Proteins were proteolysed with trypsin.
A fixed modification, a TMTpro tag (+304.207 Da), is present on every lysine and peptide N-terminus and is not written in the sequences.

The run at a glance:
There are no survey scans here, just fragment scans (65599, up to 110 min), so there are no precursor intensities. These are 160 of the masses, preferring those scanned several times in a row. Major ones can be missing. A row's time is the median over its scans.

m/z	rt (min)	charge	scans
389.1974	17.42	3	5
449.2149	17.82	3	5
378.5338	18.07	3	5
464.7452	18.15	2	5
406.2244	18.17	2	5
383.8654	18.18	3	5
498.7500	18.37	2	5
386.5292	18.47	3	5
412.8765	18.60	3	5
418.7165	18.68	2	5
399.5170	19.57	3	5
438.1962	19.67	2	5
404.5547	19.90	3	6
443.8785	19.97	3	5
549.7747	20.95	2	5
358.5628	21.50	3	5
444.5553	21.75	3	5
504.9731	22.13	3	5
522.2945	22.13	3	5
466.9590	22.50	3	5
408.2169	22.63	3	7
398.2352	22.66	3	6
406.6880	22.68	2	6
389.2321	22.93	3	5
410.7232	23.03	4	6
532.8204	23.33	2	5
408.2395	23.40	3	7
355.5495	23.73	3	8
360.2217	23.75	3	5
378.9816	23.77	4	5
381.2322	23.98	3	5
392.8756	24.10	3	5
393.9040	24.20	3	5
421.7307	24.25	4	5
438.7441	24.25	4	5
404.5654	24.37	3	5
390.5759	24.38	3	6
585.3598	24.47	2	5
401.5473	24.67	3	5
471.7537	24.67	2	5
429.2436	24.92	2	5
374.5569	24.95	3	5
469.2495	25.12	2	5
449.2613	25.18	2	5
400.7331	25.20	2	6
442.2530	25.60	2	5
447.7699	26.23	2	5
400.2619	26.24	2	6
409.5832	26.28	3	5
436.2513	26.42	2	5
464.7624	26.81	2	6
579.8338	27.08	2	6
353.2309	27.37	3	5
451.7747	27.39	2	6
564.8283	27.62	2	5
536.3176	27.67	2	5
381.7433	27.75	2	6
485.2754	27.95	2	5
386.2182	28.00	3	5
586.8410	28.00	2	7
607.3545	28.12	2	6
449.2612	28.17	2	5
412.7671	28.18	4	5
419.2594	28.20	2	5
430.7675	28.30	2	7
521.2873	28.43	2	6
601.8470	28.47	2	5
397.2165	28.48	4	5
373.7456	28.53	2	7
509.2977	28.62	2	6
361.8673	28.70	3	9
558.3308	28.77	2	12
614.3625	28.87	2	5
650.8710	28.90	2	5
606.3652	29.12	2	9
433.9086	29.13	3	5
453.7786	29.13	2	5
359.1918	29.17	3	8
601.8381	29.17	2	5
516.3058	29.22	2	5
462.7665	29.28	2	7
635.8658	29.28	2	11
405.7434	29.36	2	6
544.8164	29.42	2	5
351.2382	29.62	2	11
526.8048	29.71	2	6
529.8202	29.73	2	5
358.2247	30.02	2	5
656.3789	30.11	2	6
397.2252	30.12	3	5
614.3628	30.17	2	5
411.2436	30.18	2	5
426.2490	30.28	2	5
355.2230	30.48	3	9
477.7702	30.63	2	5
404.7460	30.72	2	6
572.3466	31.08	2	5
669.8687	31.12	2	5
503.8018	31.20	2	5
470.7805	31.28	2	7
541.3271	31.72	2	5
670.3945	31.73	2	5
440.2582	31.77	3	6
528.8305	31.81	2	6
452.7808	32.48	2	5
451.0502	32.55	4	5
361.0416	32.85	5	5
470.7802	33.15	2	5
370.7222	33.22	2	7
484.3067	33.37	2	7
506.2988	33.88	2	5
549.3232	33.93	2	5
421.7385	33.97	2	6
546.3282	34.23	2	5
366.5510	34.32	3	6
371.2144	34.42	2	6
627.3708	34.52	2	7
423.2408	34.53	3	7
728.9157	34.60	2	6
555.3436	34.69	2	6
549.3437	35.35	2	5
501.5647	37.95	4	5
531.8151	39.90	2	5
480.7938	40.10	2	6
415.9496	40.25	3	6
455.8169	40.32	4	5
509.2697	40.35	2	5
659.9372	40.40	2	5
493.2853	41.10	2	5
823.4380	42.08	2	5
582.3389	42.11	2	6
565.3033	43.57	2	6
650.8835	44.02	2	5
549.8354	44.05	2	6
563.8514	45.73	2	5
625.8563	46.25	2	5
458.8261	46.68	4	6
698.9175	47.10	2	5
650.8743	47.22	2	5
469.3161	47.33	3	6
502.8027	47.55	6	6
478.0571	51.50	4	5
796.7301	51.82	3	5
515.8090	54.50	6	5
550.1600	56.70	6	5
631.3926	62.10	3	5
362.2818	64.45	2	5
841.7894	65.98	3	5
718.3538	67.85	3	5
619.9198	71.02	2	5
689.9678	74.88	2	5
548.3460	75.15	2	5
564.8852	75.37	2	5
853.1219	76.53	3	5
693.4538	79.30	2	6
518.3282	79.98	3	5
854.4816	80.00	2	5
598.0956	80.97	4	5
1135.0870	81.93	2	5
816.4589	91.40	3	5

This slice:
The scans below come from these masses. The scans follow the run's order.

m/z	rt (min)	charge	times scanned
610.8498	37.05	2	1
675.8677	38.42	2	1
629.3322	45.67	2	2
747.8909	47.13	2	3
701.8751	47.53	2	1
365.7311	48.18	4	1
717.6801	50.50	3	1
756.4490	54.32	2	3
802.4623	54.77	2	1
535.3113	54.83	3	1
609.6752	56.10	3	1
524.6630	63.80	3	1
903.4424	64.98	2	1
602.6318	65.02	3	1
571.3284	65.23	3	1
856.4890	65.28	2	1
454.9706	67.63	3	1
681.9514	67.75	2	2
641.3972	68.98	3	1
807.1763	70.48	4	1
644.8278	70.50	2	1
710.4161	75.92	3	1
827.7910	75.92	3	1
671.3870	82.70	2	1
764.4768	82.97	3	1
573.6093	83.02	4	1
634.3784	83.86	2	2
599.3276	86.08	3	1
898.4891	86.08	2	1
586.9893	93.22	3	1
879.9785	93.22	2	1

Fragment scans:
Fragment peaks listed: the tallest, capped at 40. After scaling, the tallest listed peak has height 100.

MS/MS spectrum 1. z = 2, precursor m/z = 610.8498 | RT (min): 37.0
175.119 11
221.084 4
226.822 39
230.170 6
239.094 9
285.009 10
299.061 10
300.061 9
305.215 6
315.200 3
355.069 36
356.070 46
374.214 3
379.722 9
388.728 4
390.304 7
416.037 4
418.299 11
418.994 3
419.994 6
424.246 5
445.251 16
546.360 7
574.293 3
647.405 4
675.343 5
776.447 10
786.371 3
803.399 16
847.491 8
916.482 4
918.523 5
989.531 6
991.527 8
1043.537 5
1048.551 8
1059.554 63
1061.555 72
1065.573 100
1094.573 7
Identified fragments: 175.119: y1, 305.215: intact tag, 374.214: y4, 390.304: a1, 418.299: b1, 445.251: y5, 546.360: b2, 574.293: y6, 647.405: b3, 675.343: y7, 776.447: b4, 786.371: y8-NH3, 803.399: y8, 847.491: b5, 918.523: b6
Assignment: IQTEAAAGR
Match confidence: almost certain

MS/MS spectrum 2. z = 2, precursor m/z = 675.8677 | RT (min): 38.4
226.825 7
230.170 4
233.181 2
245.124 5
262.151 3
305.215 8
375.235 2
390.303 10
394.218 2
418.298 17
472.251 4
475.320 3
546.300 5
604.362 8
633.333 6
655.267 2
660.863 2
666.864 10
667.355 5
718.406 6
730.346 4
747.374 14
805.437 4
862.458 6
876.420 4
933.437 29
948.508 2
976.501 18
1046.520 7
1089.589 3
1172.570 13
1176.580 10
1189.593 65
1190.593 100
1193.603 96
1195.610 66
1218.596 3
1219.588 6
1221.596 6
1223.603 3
Identified fragments: 245.124: y2-NH3, 262.151: y2, 305.215: intact tag, 375.235: y3, 390.303: a1, 418.298: b1, 472.251: y4-NH3, 475.320: b2, 546.300: y5, 604.362: b3, 633.333: y6, 666.864: parent-H2O^2, 667.355: parent-NH3^2, 718.406: b4, 730.346: y7-NH3, 747.374: y7, 805.437: b5, 862.458: b6, 876.420: y8, 933.437: y9, 948.508: a7, 976.501: b7, 1089.589: b8
Assignment: IGENSGNISR
Match confidence: almost certain

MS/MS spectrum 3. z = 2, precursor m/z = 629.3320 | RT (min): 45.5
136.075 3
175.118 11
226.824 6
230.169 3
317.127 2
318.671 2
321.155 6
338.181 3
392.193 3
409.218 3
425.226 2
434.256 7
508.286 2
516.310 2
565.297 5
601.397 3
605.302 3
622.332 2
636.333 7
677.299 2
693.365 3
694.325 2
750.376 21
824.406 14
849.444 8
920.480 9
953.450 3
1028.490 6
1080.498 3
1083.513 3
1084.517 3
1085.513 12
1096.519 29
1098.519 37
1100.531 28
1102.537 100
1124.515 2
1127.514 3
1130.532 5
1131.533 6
Identified fragments: 136.075: imm. Y, 175.118: y1, 317.127: internal MAN, 321.155: y2-NH3, 338.181: y2, 392.193: y3-NH3, 409.218: y3, 434.256: b1, 508.286: y4, 565.297: b2, 605.302: y5-NH3, 622.332: y5, 636.333: b3, 693.365: y6, 750.376: b4, 824.406: y7, 849.444: b5, 920.480: b6
Assignment: EMANVAYR
Match confidence: almost certain

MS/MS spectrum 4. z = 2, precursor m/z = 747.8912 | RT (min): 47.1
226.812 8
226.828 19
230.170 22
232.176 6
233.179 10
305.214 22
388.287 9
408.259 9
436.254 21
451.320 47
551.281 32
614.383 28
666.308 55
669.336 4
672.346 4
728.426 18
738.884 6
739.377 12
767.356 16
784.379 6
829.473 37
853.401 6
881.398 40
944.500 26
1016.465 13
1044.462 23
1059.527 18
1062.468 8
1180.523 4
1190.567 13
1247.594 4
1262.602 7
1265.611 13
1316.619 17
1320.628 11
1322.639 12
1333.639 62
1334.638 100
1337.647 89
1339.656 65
Identified fragments: 305.214: intact tag, 408.259: a1, 436.254: b1, 451.320: y1, 551.281: b2, 614.383: y2, 666.308: b3, 728.426: y3, 738.884: parent-H2O^2, 739.377: parent-NH3^2, 767.356: b4, 829.473: y4, 853.401: a5, 881.398: b5, 944.500: y5, 1016.465: a6, 1044.462: b6, 1059.527: y6
Assignment: MDDTNYK
Match confidence: almost certain

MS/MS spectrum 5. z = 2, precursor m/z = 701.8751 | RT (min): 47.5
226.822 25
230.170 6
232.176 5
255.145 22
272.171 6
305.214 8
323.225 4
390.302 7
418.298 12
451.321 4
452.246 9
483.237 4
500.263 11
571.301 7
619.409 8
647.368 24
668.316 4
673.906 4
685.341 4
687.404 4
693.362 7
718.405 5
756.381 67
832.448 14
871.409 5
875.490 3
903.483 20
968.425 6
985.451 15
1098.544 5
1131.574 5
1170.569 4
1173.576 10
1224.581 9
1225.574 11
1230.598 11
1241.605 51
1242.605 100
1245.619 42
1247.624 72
Identified fragments: 255.145: y2-NH3, 272.171: y2, 305.214: intact tag, 390.302: a1, 418.298: b1, 483.237: y4-NH3, 500.263: y4, 571.301: y5, 647.368: b3, 668.316: y6-NH3, 685.341: y6, 693.362: parent-NH3^2, 718.405: b4, 756.381: y7, 832.448: b5, 871.409: y8, 875.490: a6, 903.483: b6, 968.425: y9-NH3, 985.451: y9, 1131.574: b8
Assignment: INDANAPMPR
Match confidence: almost certain

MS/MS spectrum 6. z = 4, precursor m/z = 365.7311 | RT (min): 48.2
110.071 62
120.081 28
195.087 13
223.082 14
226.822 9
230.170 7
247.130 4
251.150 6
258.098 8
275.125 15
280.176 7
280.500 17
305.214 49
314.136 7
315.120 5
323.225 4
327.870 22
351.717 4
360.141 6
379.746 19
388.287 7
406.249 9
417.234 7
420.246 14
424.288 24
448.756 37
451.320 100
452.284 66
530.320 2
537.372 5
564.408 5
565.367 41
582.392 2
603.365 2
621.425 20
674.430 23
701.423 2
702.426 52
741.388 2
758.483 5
Identified fragments: 110.071: imm. H, 120.081: imm. F, 195.087: internal HG, 247.130: internal HH-CO, 251.150: internal LH, 275.125: internal HH, 280.500: b4^3, 305.214: intact tag, 351.717: b3^2, 379.746: y4^2, 420.246: b4^2, 424.288: a1, 448.756: b5^2, 451.320: y1, 452.284: b1, 537.372: a2, 564.408: y2, 565.367: b2, 621.425: y3, 674.430: a3, 702.426: b3, 758.483: y4
Assignment: FLHHGIK
Match confidence: almost certain

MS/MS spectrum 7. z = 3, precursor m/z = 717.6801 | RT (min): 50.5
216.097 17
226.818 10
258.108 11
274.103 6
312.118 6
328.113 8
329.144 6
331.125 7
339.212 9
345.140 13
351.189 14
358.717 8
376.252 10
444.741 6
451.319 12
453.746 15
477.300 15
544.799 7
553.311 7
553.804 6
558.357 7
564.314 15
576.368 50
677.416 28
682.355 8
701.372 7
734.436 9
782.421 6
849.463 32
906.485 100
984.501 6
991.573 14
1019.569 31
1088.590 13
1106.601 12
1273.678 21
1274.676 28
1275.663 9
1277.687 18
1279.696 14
Identified fragments: 351.189: b3^2, 451.319: y1, 564.314: b2, 701.372: b3, 782.421: y4
Assignment: MQHFYDNESDEK
Match confidence: highly likely

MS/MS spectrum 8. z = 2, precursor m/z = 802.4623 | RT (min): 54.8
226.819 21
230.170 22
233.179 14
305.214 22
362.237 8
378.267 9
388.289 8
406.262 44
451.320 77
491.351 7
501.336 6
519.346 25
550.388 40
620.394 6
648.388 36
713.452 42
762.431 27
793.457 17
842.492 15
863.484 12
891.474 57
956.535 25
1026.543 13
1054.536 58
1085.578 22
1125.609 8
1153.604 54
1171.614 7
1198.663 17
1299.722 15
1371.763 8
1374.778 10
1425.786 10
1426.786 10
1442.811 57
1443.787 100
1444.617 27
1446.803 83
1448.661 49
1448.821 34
Identified fragments: 305.214: intact tag, 378.267: a1, 406.262: b1, 451.320: y1, 491.351: a2, 501.336: b2-H2O, 519.346: b2, 550.388: y2, 620.394: a3, 648.388: b3, 713.452: y3, 762.431: b4, 793.457: parent-H2O^2, 842.492: y4, 863.484: a5, 891.474: b5, 956.535: y5, 1026.543: a6, 1054.536: b6, 1085.578: y6, 1125.609: a7, 1153.604: b7, 1198.663: y7
Assignment: TIENEYVK
Match confidence: almost certain

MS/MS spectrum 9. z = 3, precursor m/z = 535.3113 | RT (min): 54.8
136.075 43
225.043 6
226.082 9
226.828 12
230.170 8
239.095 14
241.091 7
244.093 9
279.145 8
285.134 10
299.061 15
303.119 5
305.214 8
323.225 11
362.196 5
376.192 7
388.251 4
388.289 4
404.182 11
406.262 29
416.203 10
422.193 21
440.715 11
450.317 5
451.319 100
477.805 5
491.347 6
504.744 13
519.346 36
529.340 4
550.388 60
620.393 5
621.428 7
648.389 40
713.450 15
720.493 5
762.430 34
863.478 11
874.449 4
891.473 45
Same neutral mass as scan 8, at another charge and at about the same time. The peaks in common include that scan's b1, b2, b3, b4, b5, y1, y2 and y3.
Identified fragments: 136.075: imm. Y, 226.082: internal EN-H2O, 244.093: internal EN, 305.214: intact tag, 406.262: b1, 451.319: y1, 491.347: a2, 519.346: b2, 550.388: y2, 620.393: a3, 648.389: b3, 713.450: y3, 762.430: b4, 863.478: a5, 874.449: b5-NH3, 891.473: b5
Assignment: TIENEYVK
Match confidence: almost certain

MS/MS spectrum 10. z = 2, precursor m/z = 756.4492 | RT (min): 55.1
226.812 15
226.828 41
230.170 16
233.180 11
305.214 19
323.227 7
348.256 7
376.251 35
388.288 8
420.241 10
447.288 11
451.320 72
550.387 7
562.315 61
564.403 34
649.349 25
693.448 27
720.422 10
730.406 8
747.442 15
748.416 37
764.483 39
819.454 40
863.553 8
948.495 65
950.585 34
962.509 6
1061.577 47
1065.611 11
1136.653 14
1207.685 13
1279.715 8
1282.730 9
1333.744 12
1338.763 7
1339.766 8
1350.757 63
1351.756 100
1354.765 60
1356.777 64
Identified fragments: 305.214: intact tag, 348.256: a1, 376.251: b1, 447.288: b2, 451.320: y1, 562.315: b3, 564.403: y2, 649.349: b4, 693.448: y3, 720.422: a5, 730.406: b5-H2O, 747.442: parent-H2O^2, 748.416: b5, 764.483: y4, 819.454: b6, 863.553: y5, 948.495: b7, 950.585: y6, 1061.577: b8, 1065.611: y7, 1136.653: y8
Assignment: AADSVAEIK
Match confidence: almost certain

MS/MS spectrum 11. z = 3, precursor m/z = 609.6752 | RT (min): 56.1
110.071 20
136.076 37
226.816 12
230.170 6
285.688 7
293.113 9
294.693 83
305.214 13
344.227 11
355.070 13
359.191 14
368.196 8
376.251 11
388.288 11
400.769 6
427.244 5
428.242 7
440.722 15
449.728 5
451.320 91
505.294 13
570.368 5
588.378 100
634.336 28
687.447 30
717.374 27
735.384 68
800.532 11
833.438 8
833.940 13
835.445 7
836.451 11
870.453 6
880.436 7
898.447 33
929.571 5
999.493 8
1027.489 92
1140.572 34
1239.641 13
Identified fragments: 110.071: imm. H, 136.076: imm. Y, 293.113: internal YE, 294.693: y2^2, 305.214: intact tag, 344.227: y3^2, 376.251: b1, 400.769: y4^2, 451.320: y1, 505.294: b2, 570.368: y2-H2O, 588.378: y2, 634.336: b3, 687.447: y3, 717.374: b4-H2O, 735.384: b4, 800.532: y4, 870.453: a5, 880.436: b5-H2O, 898.447: b5, 929.571: y5, 999.493: a6, 1027.489: b6, 1140.572: b7, 1239.641: b8
Assignment: AEETYELVHK
Match confidence: almost certain

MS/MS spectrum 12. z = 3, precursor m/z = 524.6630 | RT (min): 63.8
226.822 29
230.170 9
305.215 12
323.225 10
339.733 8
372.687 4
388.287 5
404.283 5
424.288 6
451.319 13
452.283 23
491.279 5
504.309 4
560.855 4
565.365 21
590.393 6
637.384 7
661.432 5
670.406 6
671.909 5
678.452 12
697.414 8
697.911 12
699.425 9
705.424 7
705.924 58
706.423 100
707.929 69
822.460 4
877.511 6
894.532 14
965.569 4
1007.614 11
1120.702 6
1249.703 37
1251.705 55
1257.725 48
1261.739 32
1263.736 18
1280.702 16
Identified fragments: 305.215: intact tag, 339.733: y3^2, 424.288: a1, 452.283: b1, 504.309: y6^2, 560.855: y7^2, 565.365: b2, 590.393: y2-NH3, 661.432: y3-NH3, 678.452: b3, 877.511: y5-NH3, 894.532: b5, 965.569: b6, 1007.614: y6, 1120.702: y7
Assignment: FILSEAKR
Match confidence: almost certain

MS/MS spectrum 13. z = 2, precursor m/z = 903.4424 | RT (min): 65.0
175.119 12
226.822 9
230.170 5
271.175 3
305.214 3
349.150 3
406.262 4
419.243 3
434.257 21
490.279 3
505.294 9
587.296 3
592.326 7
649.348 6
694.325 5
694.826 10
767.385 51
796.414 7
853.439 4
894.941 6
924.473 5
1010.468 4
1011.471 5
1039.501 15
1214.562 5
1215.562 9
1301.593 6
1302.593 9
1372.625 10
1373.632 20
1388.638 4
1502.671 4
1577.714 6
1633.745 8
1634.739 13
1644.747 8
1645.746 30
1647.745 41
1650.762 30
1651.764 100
Identified fragments: 175.119: y1, 271.175: y2-NH3, 305.214: intact tag, 349.150: internal YNA, 406.262: a1, 419.243: y3, 434.257: b1, 490.279: y4, 505.294: b2, 587.296: y5-NH3, 592.326: b3, 649.348: b4, 767.385: y6, 796.414: b5, 853.439: b6, 924.473: b7, 1010.468: y9, 1011.471: y9+i, 1039.501: b8, 1214.562: y11, 1301.593: y12, 1302.593: y12+i, 1372.625: y13
Assignment: EASGFGADYNAMIR
Match confidence: almost certain

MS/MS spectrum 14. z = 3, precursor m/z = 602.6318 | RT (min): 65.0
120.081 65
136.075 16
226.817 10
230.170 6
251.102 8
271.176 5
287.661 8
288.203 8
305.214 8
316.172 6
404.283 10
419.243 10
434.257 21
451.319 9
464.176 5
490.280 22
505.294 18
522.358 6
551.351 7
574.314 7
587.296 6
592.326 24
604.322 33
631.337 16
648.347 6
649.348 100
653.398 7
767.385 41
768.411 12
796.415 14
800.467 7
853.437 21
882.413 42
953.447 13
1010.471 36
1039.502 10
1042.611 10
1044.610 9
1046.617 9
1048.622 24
The same neutral mass as scan 13, at another charge and at about the same time. The peaks in common include that scan's b4, b5, b6, b8, y3, y4, y6 and y9.
Identified fragments: 120.081: imm. F, 136.075: imm. Y, 271.176: y2-NH3, 288.203: y2, 305.214: intact tag, 419.243: y3, 434.257: b1, 464.176: internal ADYN, 490.280: y4, 505.294: b2, 574.314: b3-H2O, 587.296: y5-NH3, 592.326: b3, 604.322: y5, 631.337: b4-H2O, 649.348: b4, 767.385: y6, 796.415: b5, 853.437: b6, 882.413: y7, 953.447: y8, 1010.471: y9, 1039.502: b8
Assignment: EASGFGADYNAMIR
Match confidence: almost certain

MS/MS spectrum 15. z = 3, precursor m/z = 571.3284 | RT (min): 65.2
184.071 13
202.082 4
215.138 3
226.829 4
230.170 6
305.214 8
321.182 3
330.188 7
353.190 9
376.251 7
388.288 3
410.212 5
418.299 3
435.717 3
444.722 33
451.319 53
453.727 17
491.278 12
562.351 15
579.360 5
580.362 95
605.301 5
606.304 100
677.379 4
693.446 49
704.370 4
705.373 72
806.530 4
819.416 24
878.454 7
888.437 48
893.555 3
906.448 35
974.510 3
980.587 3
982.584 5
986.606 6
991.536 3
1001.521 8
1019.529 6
Identified fragments: 184.071: internal NS-H2O, 202.082: internal NS, 305.214: intact tag, 376.251: b1, 451.319: y1, 491.278: b2, 562.351: y2-H2O, 580.362: y2, 606.304: b3, 677.379: a4, 693.446: y3, 705.373: b4, 806.530: y4, 819.416: b5, 878.454: a6, 888.437: b6-H2O, 893.555: y5, 906.448: b6, 991.536: a7, 1001.521: b7-H2O, 1019.529: b7
Assignment: ADDVNSLIEK
Match confidence: almost certain

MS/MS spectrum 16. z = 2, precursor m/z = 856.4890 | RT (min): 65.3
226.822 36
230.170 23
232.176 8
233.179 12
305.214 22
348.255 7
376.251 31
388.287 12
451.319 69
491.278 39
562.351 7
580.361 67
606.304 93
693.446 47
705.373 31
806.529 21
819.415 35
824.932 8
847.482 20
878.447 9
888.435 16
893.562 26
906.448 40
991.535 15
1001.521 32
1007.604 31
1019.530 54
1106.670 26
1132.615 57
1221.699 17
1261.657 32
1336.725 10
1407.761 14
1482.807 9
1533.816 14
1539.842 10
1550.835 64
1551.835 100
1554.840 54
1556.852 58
The same neutral mass as scan 15, at another charge and at about the same time. Shared peaks include that scan's b5, b6, b7, y1, y2, y3, y4 and y5.
Identified fragments: 305.214: intact tag, 348.255: a1, 376.251: b1, 451.319: y1, 491.278: b2, 562.351: y2-H2O, 580.361: y2, 606.304: b3, 693.446: y3, 705.373: b4, 806.529: y4, 819.415: b5, 847.482: parent-H2O^2, 878.447: a6, 888.435: b6-H2O, 893.562: y5, 906.448: b6, 991.535: a7, 1001.521: b7-H2O, 1007.604: y6, 1019.530: b7, 1106.670: y7, 1132.615: b8, 1221.699: y8, 1261.657: b9, 1336.725: y9
Assignment: ADDVNSLIEK
Match confidence: almost certain

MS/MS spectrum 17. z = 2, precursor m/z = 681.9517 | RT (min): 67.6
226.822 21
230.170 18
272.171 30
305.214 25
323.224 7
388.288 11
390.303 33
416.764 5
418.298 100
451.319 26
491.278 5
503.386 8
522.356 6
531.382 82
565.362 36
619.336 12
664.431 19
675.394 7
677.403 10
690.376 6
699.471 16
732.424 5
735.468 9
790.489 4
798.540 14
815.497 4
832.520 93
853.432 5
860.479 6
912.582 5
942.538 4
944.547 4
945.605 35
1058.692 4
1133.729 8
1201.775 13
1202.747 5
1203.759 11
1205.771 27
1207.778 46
Identified fragments: 305.214: intact tag, 390.303: a1, 416.764: y5^2, 418.298: b1, 451.319: y1, 503.386: a2, 531.382: b2, 565.362: y2, 664.431: y3, 699.471: b4, 735.468: y4, 798.540: b5, 815.497: y5-NH3, 832.520: y5, 912.582: b6, 945.605: y6
Assignment: ILPAVNK
Match confidence: almost certain

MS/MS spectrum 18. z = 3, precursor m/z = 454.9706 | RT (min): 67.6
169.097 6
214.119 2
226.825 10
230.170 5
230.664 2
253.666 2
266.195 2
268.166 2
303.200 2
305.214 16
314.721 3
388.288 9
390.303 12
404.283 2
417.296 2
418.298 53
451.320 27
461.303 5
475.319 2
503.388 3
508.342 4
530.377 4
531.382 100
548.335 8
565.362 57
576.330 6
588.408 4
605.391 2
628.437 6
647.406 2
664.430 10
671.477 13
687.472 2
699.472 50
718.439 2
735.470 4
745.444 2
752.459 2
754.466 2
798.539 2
Same neutral mass as scan 17, at another charge and at about the same time. Recurring here: scan 17's b1, b2, b4, b5, y1, y2, y3 and y4.
Identified fragments: 169.097: internal PA, 214.119: internal VN, 268.166: internal PAV, 305.214: intact tag, 390.303: a1, 418.298: b1, 451.320: y1, 503.388: a2, 531.382: b2, 548.335: y2-NH3, 565.362: y2, 628.437: b3, 647.406: y3-NH3, 664.430: y3, 671.477: a4, 699.472: b4, 718.439: y4-NH3, 735.470: y4, 798.539: b5
Assignment: ILPAVNK
Match confidence: almost certain

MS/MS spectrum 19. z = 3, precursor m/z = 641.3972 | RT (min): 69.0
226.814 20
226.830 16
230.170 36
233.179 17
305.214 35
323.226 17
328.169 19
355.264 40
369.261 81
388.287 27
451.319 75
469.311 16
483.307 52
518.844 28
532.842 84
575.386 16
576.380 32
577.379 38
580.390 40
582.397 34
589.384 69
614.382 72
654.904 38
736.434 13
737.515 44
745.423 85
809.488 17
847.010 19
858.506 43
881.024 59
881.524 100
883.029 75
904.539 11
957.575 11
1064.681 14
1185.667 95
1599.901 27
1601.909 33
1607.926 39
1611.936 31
Identified fragments: 305.214: intact tag, 328.169: internal PMV, 369.261: b1^2, 451.319: y1, 483.307: b3^2, 532.842: b4^2, 589.384: b5^2, 614.382: y2, 654.904: b6^2, 736.434: b7^2, 737.515: b1, 745.423: y3, 858.506: y4, 957.575: y5, 1064.681: b4, 1185.667: y7
Assignment: KPMVIMYK
Match confidence: almost certain

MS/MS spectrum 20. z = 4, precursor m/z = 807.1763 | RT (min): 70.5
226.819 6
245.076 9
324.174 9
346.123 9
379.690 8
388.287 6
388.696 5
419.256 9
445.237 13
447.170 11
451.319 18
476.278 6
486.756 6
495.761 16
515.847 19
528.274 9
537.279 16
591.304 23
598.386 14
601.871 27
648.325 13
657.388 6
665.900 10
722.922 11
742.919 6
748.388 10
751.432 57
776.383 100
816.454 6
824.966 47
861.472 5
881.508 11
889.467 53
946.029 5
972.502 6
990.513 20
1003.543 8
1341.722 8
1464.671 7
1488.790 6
Identified fragments: 245.076: internal ED, 346.123: internal TED, 419.256: b1, 447.170: internal TTED, 451.319: y1, 476.278: b2, 515.847: y3^2, 591.304: b3, 598.386: y2, 601.871: y5^2, 648.325: b4, 657.388: y6-NH3^2, 665.900: y6^2, 722.922: y7^2, 742.919: y8-NH3^2, 748.388: a5, 751.432: y8^2, 776.383: b5, 816.454: y9-NH3^2, 824.966: y9^2, 861.472: a6, 881.508: y10^2, 889.467: b6, 946.029: y11^2, 972.502: b7-H2O, 990.513: b7, 1003.543: y12^2, 1464.671: b11
Assignment: NGDGQITTEDELFGNQGDKFK
Match confidence: almost certain

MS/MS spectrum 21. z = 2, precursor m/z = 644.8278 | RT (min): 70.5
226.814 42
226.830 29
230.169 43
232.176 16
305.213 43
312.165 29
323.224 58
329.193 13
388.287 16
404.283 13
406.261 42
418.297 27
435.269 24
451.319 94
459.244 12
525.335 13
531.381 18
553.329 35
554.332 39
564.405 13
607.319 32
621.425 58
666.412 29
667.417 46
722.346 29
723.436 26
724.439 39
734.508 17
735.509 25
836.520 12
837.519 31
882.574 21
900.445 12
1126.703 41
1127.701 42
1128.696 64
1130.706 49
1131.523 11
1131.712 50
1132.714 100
Identified fragments: 305.213: intact tag, 435.269: y3, 607.319: y5, 722.346: y6
Assignment: FN(+0.98)DGDFLR
Match confidence: about even

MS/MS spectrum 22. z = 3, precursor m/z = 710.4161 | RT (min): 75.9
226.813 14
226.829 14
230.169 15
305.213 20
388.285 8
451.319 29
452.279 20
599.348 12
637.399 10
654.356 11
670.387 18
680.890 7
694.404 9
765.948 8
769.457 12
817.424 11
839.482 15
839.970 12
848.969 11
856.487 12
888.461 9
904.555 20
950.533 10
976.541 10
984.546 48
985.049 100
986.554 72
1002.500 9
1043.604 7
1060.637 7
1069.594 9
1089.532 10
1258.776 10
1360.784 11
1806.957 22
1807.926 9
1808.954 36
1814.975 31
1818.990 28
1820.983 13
Identified fragments: 305.213: intact tag, 451.319: y1, 452.279: b1, 599.348: b2, 670.387: b3, 680.890: y9^2, 694.404: y3, 765.948: y11^2, 769.457: b4, 839.482: y12^2, 839.970: b12^2, 856.487: b5, 1060.637: y6, 1069.594: b7, 1360.784: y9
Assignment: FFAVSVNPIRNEK
Match confidence: almost certain
Looks chimeric with: MFAYANSHPGLWK (3+), giving 637.399: y2, 654.356: b3, 817.424: b4, 888.461: b5, 904.555: y5, 1002.500: b6, 1089.532: b7

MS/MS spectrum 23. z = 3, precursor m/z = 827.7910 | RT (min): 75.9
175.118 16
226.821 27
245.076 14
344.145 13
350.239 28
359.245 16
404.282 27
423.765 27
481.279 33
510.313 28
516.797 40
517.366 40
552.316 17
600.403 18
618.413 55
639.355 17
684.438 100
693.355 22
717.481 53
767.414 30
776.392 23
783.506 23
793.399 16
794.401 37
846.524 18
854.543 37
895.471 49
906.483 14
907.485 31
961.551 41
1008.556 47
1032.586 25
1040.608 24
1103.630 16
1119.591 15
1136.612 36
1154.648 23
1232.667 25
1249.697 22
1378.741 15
Identified fragments: 175.118: y1, 245.076: internal ED, 344.145: internal VED, 404.282: b1, 510.313: y4, 517.366: b2, 600.403: b3-H2O, 618.413: b3, 639.355: y5, 717.481: b4, 767.414: y6, 846.524: b5, 895.471: y7, 961.551: b6, 1008.556: y8, 1032.586: b7, 1103.630: b8, 1119.591: y9-NH3, 1136.612: y9, 1232.667: b9, 1249.697: y10, 1378.741: y11
Assignment: VITVEDAAELQLQQEHVVR
Match confidence: almost certain

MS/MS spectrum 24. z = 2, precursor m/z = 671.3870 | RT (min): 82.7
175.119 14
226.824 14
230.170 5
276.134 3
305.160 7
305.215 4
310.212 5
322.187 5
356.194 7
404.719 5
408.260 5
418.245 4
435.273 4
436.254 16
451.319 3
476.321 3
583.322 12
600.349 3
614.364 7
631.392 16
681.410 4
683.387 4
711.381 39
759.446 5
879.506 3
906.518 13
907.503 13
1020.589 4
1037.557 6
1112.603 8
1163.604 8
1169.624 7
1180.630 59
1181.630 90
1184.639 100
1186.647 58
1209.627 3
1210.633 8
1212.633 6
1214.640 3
Identified fragments: 175.119: y1, 305.160: y2-NH3, 305.215: intact tag, 310.212: internal PVI, 322.187: y2, 408.260: a1, 418.245: y3-NH3, 435.273: y3, 436.254: b1, 583.322: b2, 614.364: y5-NH3, 631.392: y5, 683.387: a3, 711.381: b3, 759.446: y6, 879.506: a5, 906.518: y7, 907.503: b5, 1020.589: b6
Assignment: MFQPVIFR
Match confidence: almost certain

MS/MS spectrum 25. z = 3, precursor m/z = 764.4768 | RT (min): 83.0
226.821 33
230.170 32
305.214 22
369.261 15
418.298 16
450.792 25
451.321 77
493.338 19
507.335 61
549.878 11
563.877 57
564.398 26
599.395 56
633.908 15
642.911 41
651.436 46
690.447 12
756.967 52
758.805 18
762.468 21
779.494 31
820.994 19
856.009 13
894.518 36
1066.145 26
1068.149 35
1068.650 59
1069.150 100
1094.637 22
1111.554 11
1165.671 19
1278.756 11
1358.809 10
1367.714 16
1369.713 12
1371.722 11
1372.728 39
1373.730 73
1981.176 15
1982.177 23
Identified fragments: 305.214: intact tag, 369.261: b1^2, 450.792: b2^2, 451.321: y1, 507.335: b3^2, 563.877: b4^2, 564.398: y2, 599.395: b5^2, 633.908: b6-H2O^2, 642.911: b6^2, 651.436: y3, 690.447: b7-H2O^2, 756.967: b8^2, 758.805: parent-NH3^3, 762.468: y4-NH3, 779.494: y4, 820.994: b9^2, 894.518: y5, 1094.637: y7, 1165.671: y8, 1278.756: y9
Assignment: KYLLASLDQSLK
Match confidence: more likely than not
Alternative assignments: KYLIASLDQSLK, less likely

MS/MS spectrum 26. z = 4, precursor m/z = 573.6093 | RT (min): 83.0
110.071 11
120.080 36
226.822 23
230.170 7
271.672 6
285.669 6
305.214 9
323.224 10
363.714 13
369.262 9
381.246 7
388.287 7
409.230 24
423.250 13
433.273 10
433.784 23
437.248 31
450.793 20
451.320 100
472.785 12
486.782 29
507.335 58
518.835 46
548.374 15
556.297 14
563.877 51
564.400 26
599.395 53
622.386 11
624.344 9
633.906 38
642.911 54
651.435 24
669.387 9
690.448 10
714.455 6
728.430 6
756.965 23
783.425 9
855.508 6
Identified fragments: 305.214: intact tag, 369.262: b1^2, 381.246: y4-H2O^2, 450.793: b2^2, 451.320: y1, 507.335: b3^2, 563.877: b4^2, 564.400: y2, 599.395: b5^2, 633.906: b6-H2O^2, 642.911: b6^2, 651.435: y3, 690.448: b7-H2O^2, 756.965: b8^2, 855.508: b10-H2O^2
Assignment: KYLLASLDQSLK
Match confidence: more likely than not
Alternative assignments: KYLIASLDQSLK, less likely
Looks chimeric with: QHVGFVFQNFNLFPHR (4+), giving 409.230: y3, 556.297: y4, 669.387: y5, 783.425: y6

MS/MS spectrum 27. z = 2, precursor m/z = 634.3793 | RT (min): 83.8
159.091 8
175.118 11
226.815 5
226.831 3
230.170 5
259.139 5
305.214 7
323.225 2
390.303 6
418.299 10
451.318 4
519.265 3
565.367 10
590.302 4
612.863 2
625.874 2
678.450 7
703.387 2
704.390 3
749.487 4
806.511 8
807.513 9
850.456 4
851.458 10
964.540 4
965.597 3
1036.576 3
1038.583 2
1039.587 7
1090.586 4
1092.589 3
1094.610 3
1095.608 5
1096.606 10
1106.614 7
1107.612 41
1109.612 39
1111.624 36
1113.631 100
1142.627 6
Identified fragments: 159.091: imm. W, 175.118: y1, 259.139: y2-NH3, 305.214: intact tag, 390.303: a1, 418.299: b1, 519.265: y4, 565.367: b2, 590.302: y5, 678.450: b3, 703.387: y6, 749.487: b4, 806.511: b5, 850.456: y7
Assignment: LFIAGWTR
Match confidence: almost certain

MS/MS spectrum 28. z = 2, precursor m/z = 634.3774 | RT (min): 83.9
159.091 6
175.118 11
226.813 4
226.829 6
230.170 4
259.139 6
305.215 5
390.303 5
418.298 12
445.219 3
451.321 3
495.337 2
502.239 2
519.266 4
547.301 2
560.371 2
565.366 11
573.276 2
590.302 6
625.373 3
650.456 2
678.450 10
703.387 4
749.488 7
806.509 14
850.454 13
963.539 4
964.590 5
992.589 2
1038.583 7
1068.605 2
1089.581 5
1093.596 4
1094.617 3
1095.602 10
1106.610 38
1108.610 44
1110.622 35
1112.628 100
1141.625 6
Same precursor as scan 27 and at about the same time. Recurring here: that scan's b3, b4, b5, y1, y4, y5, y6 and y7.
Identified fragments: 159.091: imm. W, 175.118: y1, 259.139: y2-NH3, 305.215: intact tag, 390.303: a1, 418.298: b1, 445.219: y3-NH3, 502.239: y4-NH3, 519.266: y4, 565.366: b2, 573.276: y5-NH3, 590.302: y5, 625.373: parent-H2O^2, 650.456: a3, 678.450: b3, 703.387: y6, 749.488: b4, 806.509: b5, 850.454: y7, 964.590: a6, 992.589: b6
Assignment: LFIAGWTR
Match confidence: almost certain

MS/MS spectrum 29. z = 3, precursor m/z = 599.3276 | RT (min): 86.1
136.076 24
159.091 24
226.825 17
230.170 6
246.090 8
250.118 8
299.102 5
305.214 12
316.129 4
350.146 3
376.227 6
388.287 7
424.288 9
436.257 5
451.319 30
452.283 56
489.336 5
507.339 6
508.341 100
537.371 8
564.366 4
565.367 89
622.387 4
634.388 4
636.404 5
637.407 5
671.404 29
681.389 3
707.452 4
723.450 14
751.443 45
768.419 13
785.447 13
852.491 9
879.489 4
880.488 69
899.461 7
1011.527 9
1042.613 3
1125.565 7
Identified fragments: 136.076: imm. Y, 159.091: imm. W, 246.090: internal MN, 305.214: intact tag, 316.129: internal WE, 424.288: a1, 451.319: y1, 452.283: b1, 508.341: y2, 537.371: a2, 565.367: b2, 671.404: y3, 723.450: a3, 751.443: b3, 768.419: y4-NH3, 785.447: y4, 852.491: a4, 880.488: b4, 899.461: y5-NH3, 1011.527: b5, 1125.565: b6
Assignment: FLWEMNYGK
Match confidence: almost certain

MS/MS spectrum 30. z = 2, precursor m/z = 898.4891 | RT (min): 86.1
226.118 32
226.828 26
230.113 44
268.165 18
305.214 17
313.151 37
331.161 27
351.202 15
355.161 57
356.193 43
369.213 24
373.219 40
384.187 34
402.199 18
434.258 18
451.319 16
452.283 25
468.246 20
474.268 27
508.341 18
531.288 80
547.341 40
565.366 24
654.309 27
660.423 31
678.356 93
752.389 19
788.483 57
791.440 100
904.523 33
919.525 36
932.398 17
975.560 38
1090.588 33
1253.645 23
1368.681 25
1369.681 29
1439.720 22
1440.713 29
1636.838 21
The same neutral mass as scan 29, at another charge and at about the same time. Shared peaks include that scan's b1, b2, y1 and y2.
Identified fragments: 305.214: intact tag, 451.319: y1, 452.283: b1, 508.341: y2, 565.366: b2
Assignment: FLWEMNYGK
Match confidence: highly likely

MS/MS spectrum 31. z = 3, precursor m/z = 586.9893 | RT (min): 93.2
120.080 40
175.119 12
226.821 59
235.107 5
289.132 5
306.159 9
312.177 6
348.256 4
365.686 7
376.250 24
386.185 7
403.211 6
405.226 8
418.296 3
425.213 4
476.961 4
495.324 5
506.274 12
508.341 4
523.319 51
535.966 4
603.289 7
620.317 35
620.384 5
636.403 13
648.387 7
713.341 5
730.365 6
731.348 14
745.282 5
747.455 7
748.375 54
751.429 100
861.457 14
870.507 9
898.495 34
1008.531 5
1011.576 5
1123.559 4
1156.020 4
Identified fragments: 120.080: imm. F, 175.119: y1, 289.132: y2-NH3, 306.159: y2, 348.256: a1, 365.686: y6-H2O^2, 376.250: b1, 405.226: y3, 495.324: a2, 506.274: y4, 523.319: b2, 603.289: y5-NH3, 620.317: y5, 636.403: b3, 730.365: y6-H2O, 731.348: y6-NH3, 748.375: y6, 751.429: b4, 861.457: y7, 870.507: a5, 898.495: b5, 1008.531: y8, 1011.576: b6, 1123.559: y9
Assignment: AFIDFLQNTVMR
Match confidence: almost certain

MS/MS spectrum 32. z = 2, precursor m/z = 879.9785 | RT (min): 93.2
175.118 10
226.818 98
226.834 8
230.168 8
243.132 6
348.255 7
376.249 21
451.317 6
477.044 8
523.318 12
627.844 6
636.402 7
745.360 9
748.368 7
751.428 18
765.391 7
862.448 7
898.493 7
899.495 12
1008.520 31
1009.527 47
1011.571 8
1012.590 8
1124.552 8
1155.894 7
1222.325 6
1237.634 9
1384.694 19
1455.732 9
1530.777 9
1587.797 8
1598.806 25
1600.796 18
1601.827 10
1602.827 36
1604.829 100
The same neutral mass as scan 31, in a different charge state and at about the same time. Recurring here: scan 31's b2, b3, b4, b5, b6, y1, y6 and y8.
Identified fragments: 175.118: y1, 348.255: a1, 376.249: b1, 523.318: b2, 636.402: b3, 748.368: y6, 751.428: b4, 898.493: b5, 1008.520: y8, 1011.571: b6
Assignment: AFIDFLQNTVMR
Match confidence: almost certain

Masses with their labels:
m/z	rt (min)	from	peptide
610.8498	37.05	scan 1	IQTEAAAGR
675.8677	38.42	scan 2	IGENSGNISR
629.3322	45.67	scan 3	EMANVAYR
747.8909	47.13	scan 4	MDDTNYK
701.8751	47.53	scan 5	INDANAPMPR
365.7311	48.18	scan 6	FLHHGIK
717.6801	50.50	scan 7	MQHFYDNESDEK
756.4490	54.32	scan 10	AADSVAEIK
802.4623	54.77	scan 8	TIENEYVK
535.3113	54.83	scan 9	TIENEYVK
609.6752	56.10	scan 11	AEETYELVHK
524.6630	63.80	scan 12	FILSEAKR
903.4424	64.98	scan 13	EASGFGADYNAMIR
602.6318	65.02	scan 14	EASGFGADYNAMIR
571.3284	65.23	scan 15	ADDVNSLIEK
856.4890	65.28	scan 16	ADDVNSLIEK
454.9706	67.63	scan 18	ILPAVNK
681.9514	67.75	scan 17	ILPAVNK
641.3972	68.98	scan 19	KPMVIMYK
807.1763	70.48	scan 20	NGDGQITTEDELFGNQGDKFK
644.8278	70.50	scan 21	FN(+0.98)DGDFLR (uncertain)
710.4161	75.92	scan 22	FFAVSVNPIRNEK
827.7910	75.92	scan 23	VITVEDAAELQLQQEHVVR
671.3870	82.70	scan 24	MFQPVIFR
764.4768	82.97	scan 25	KYLLASLDQSLK (I or L uncertain)
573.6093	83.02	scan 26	KYLLASLDQSLK (I or L uncertain)
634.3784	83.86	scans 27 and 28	LFIAGWTR
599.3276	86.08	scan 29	FLWEMNYGK
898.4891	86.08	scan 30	FLWEMNYGK
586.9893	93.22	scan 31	AFIDFLQNTVMR
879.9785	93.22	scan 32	AFIDFLQNTVMR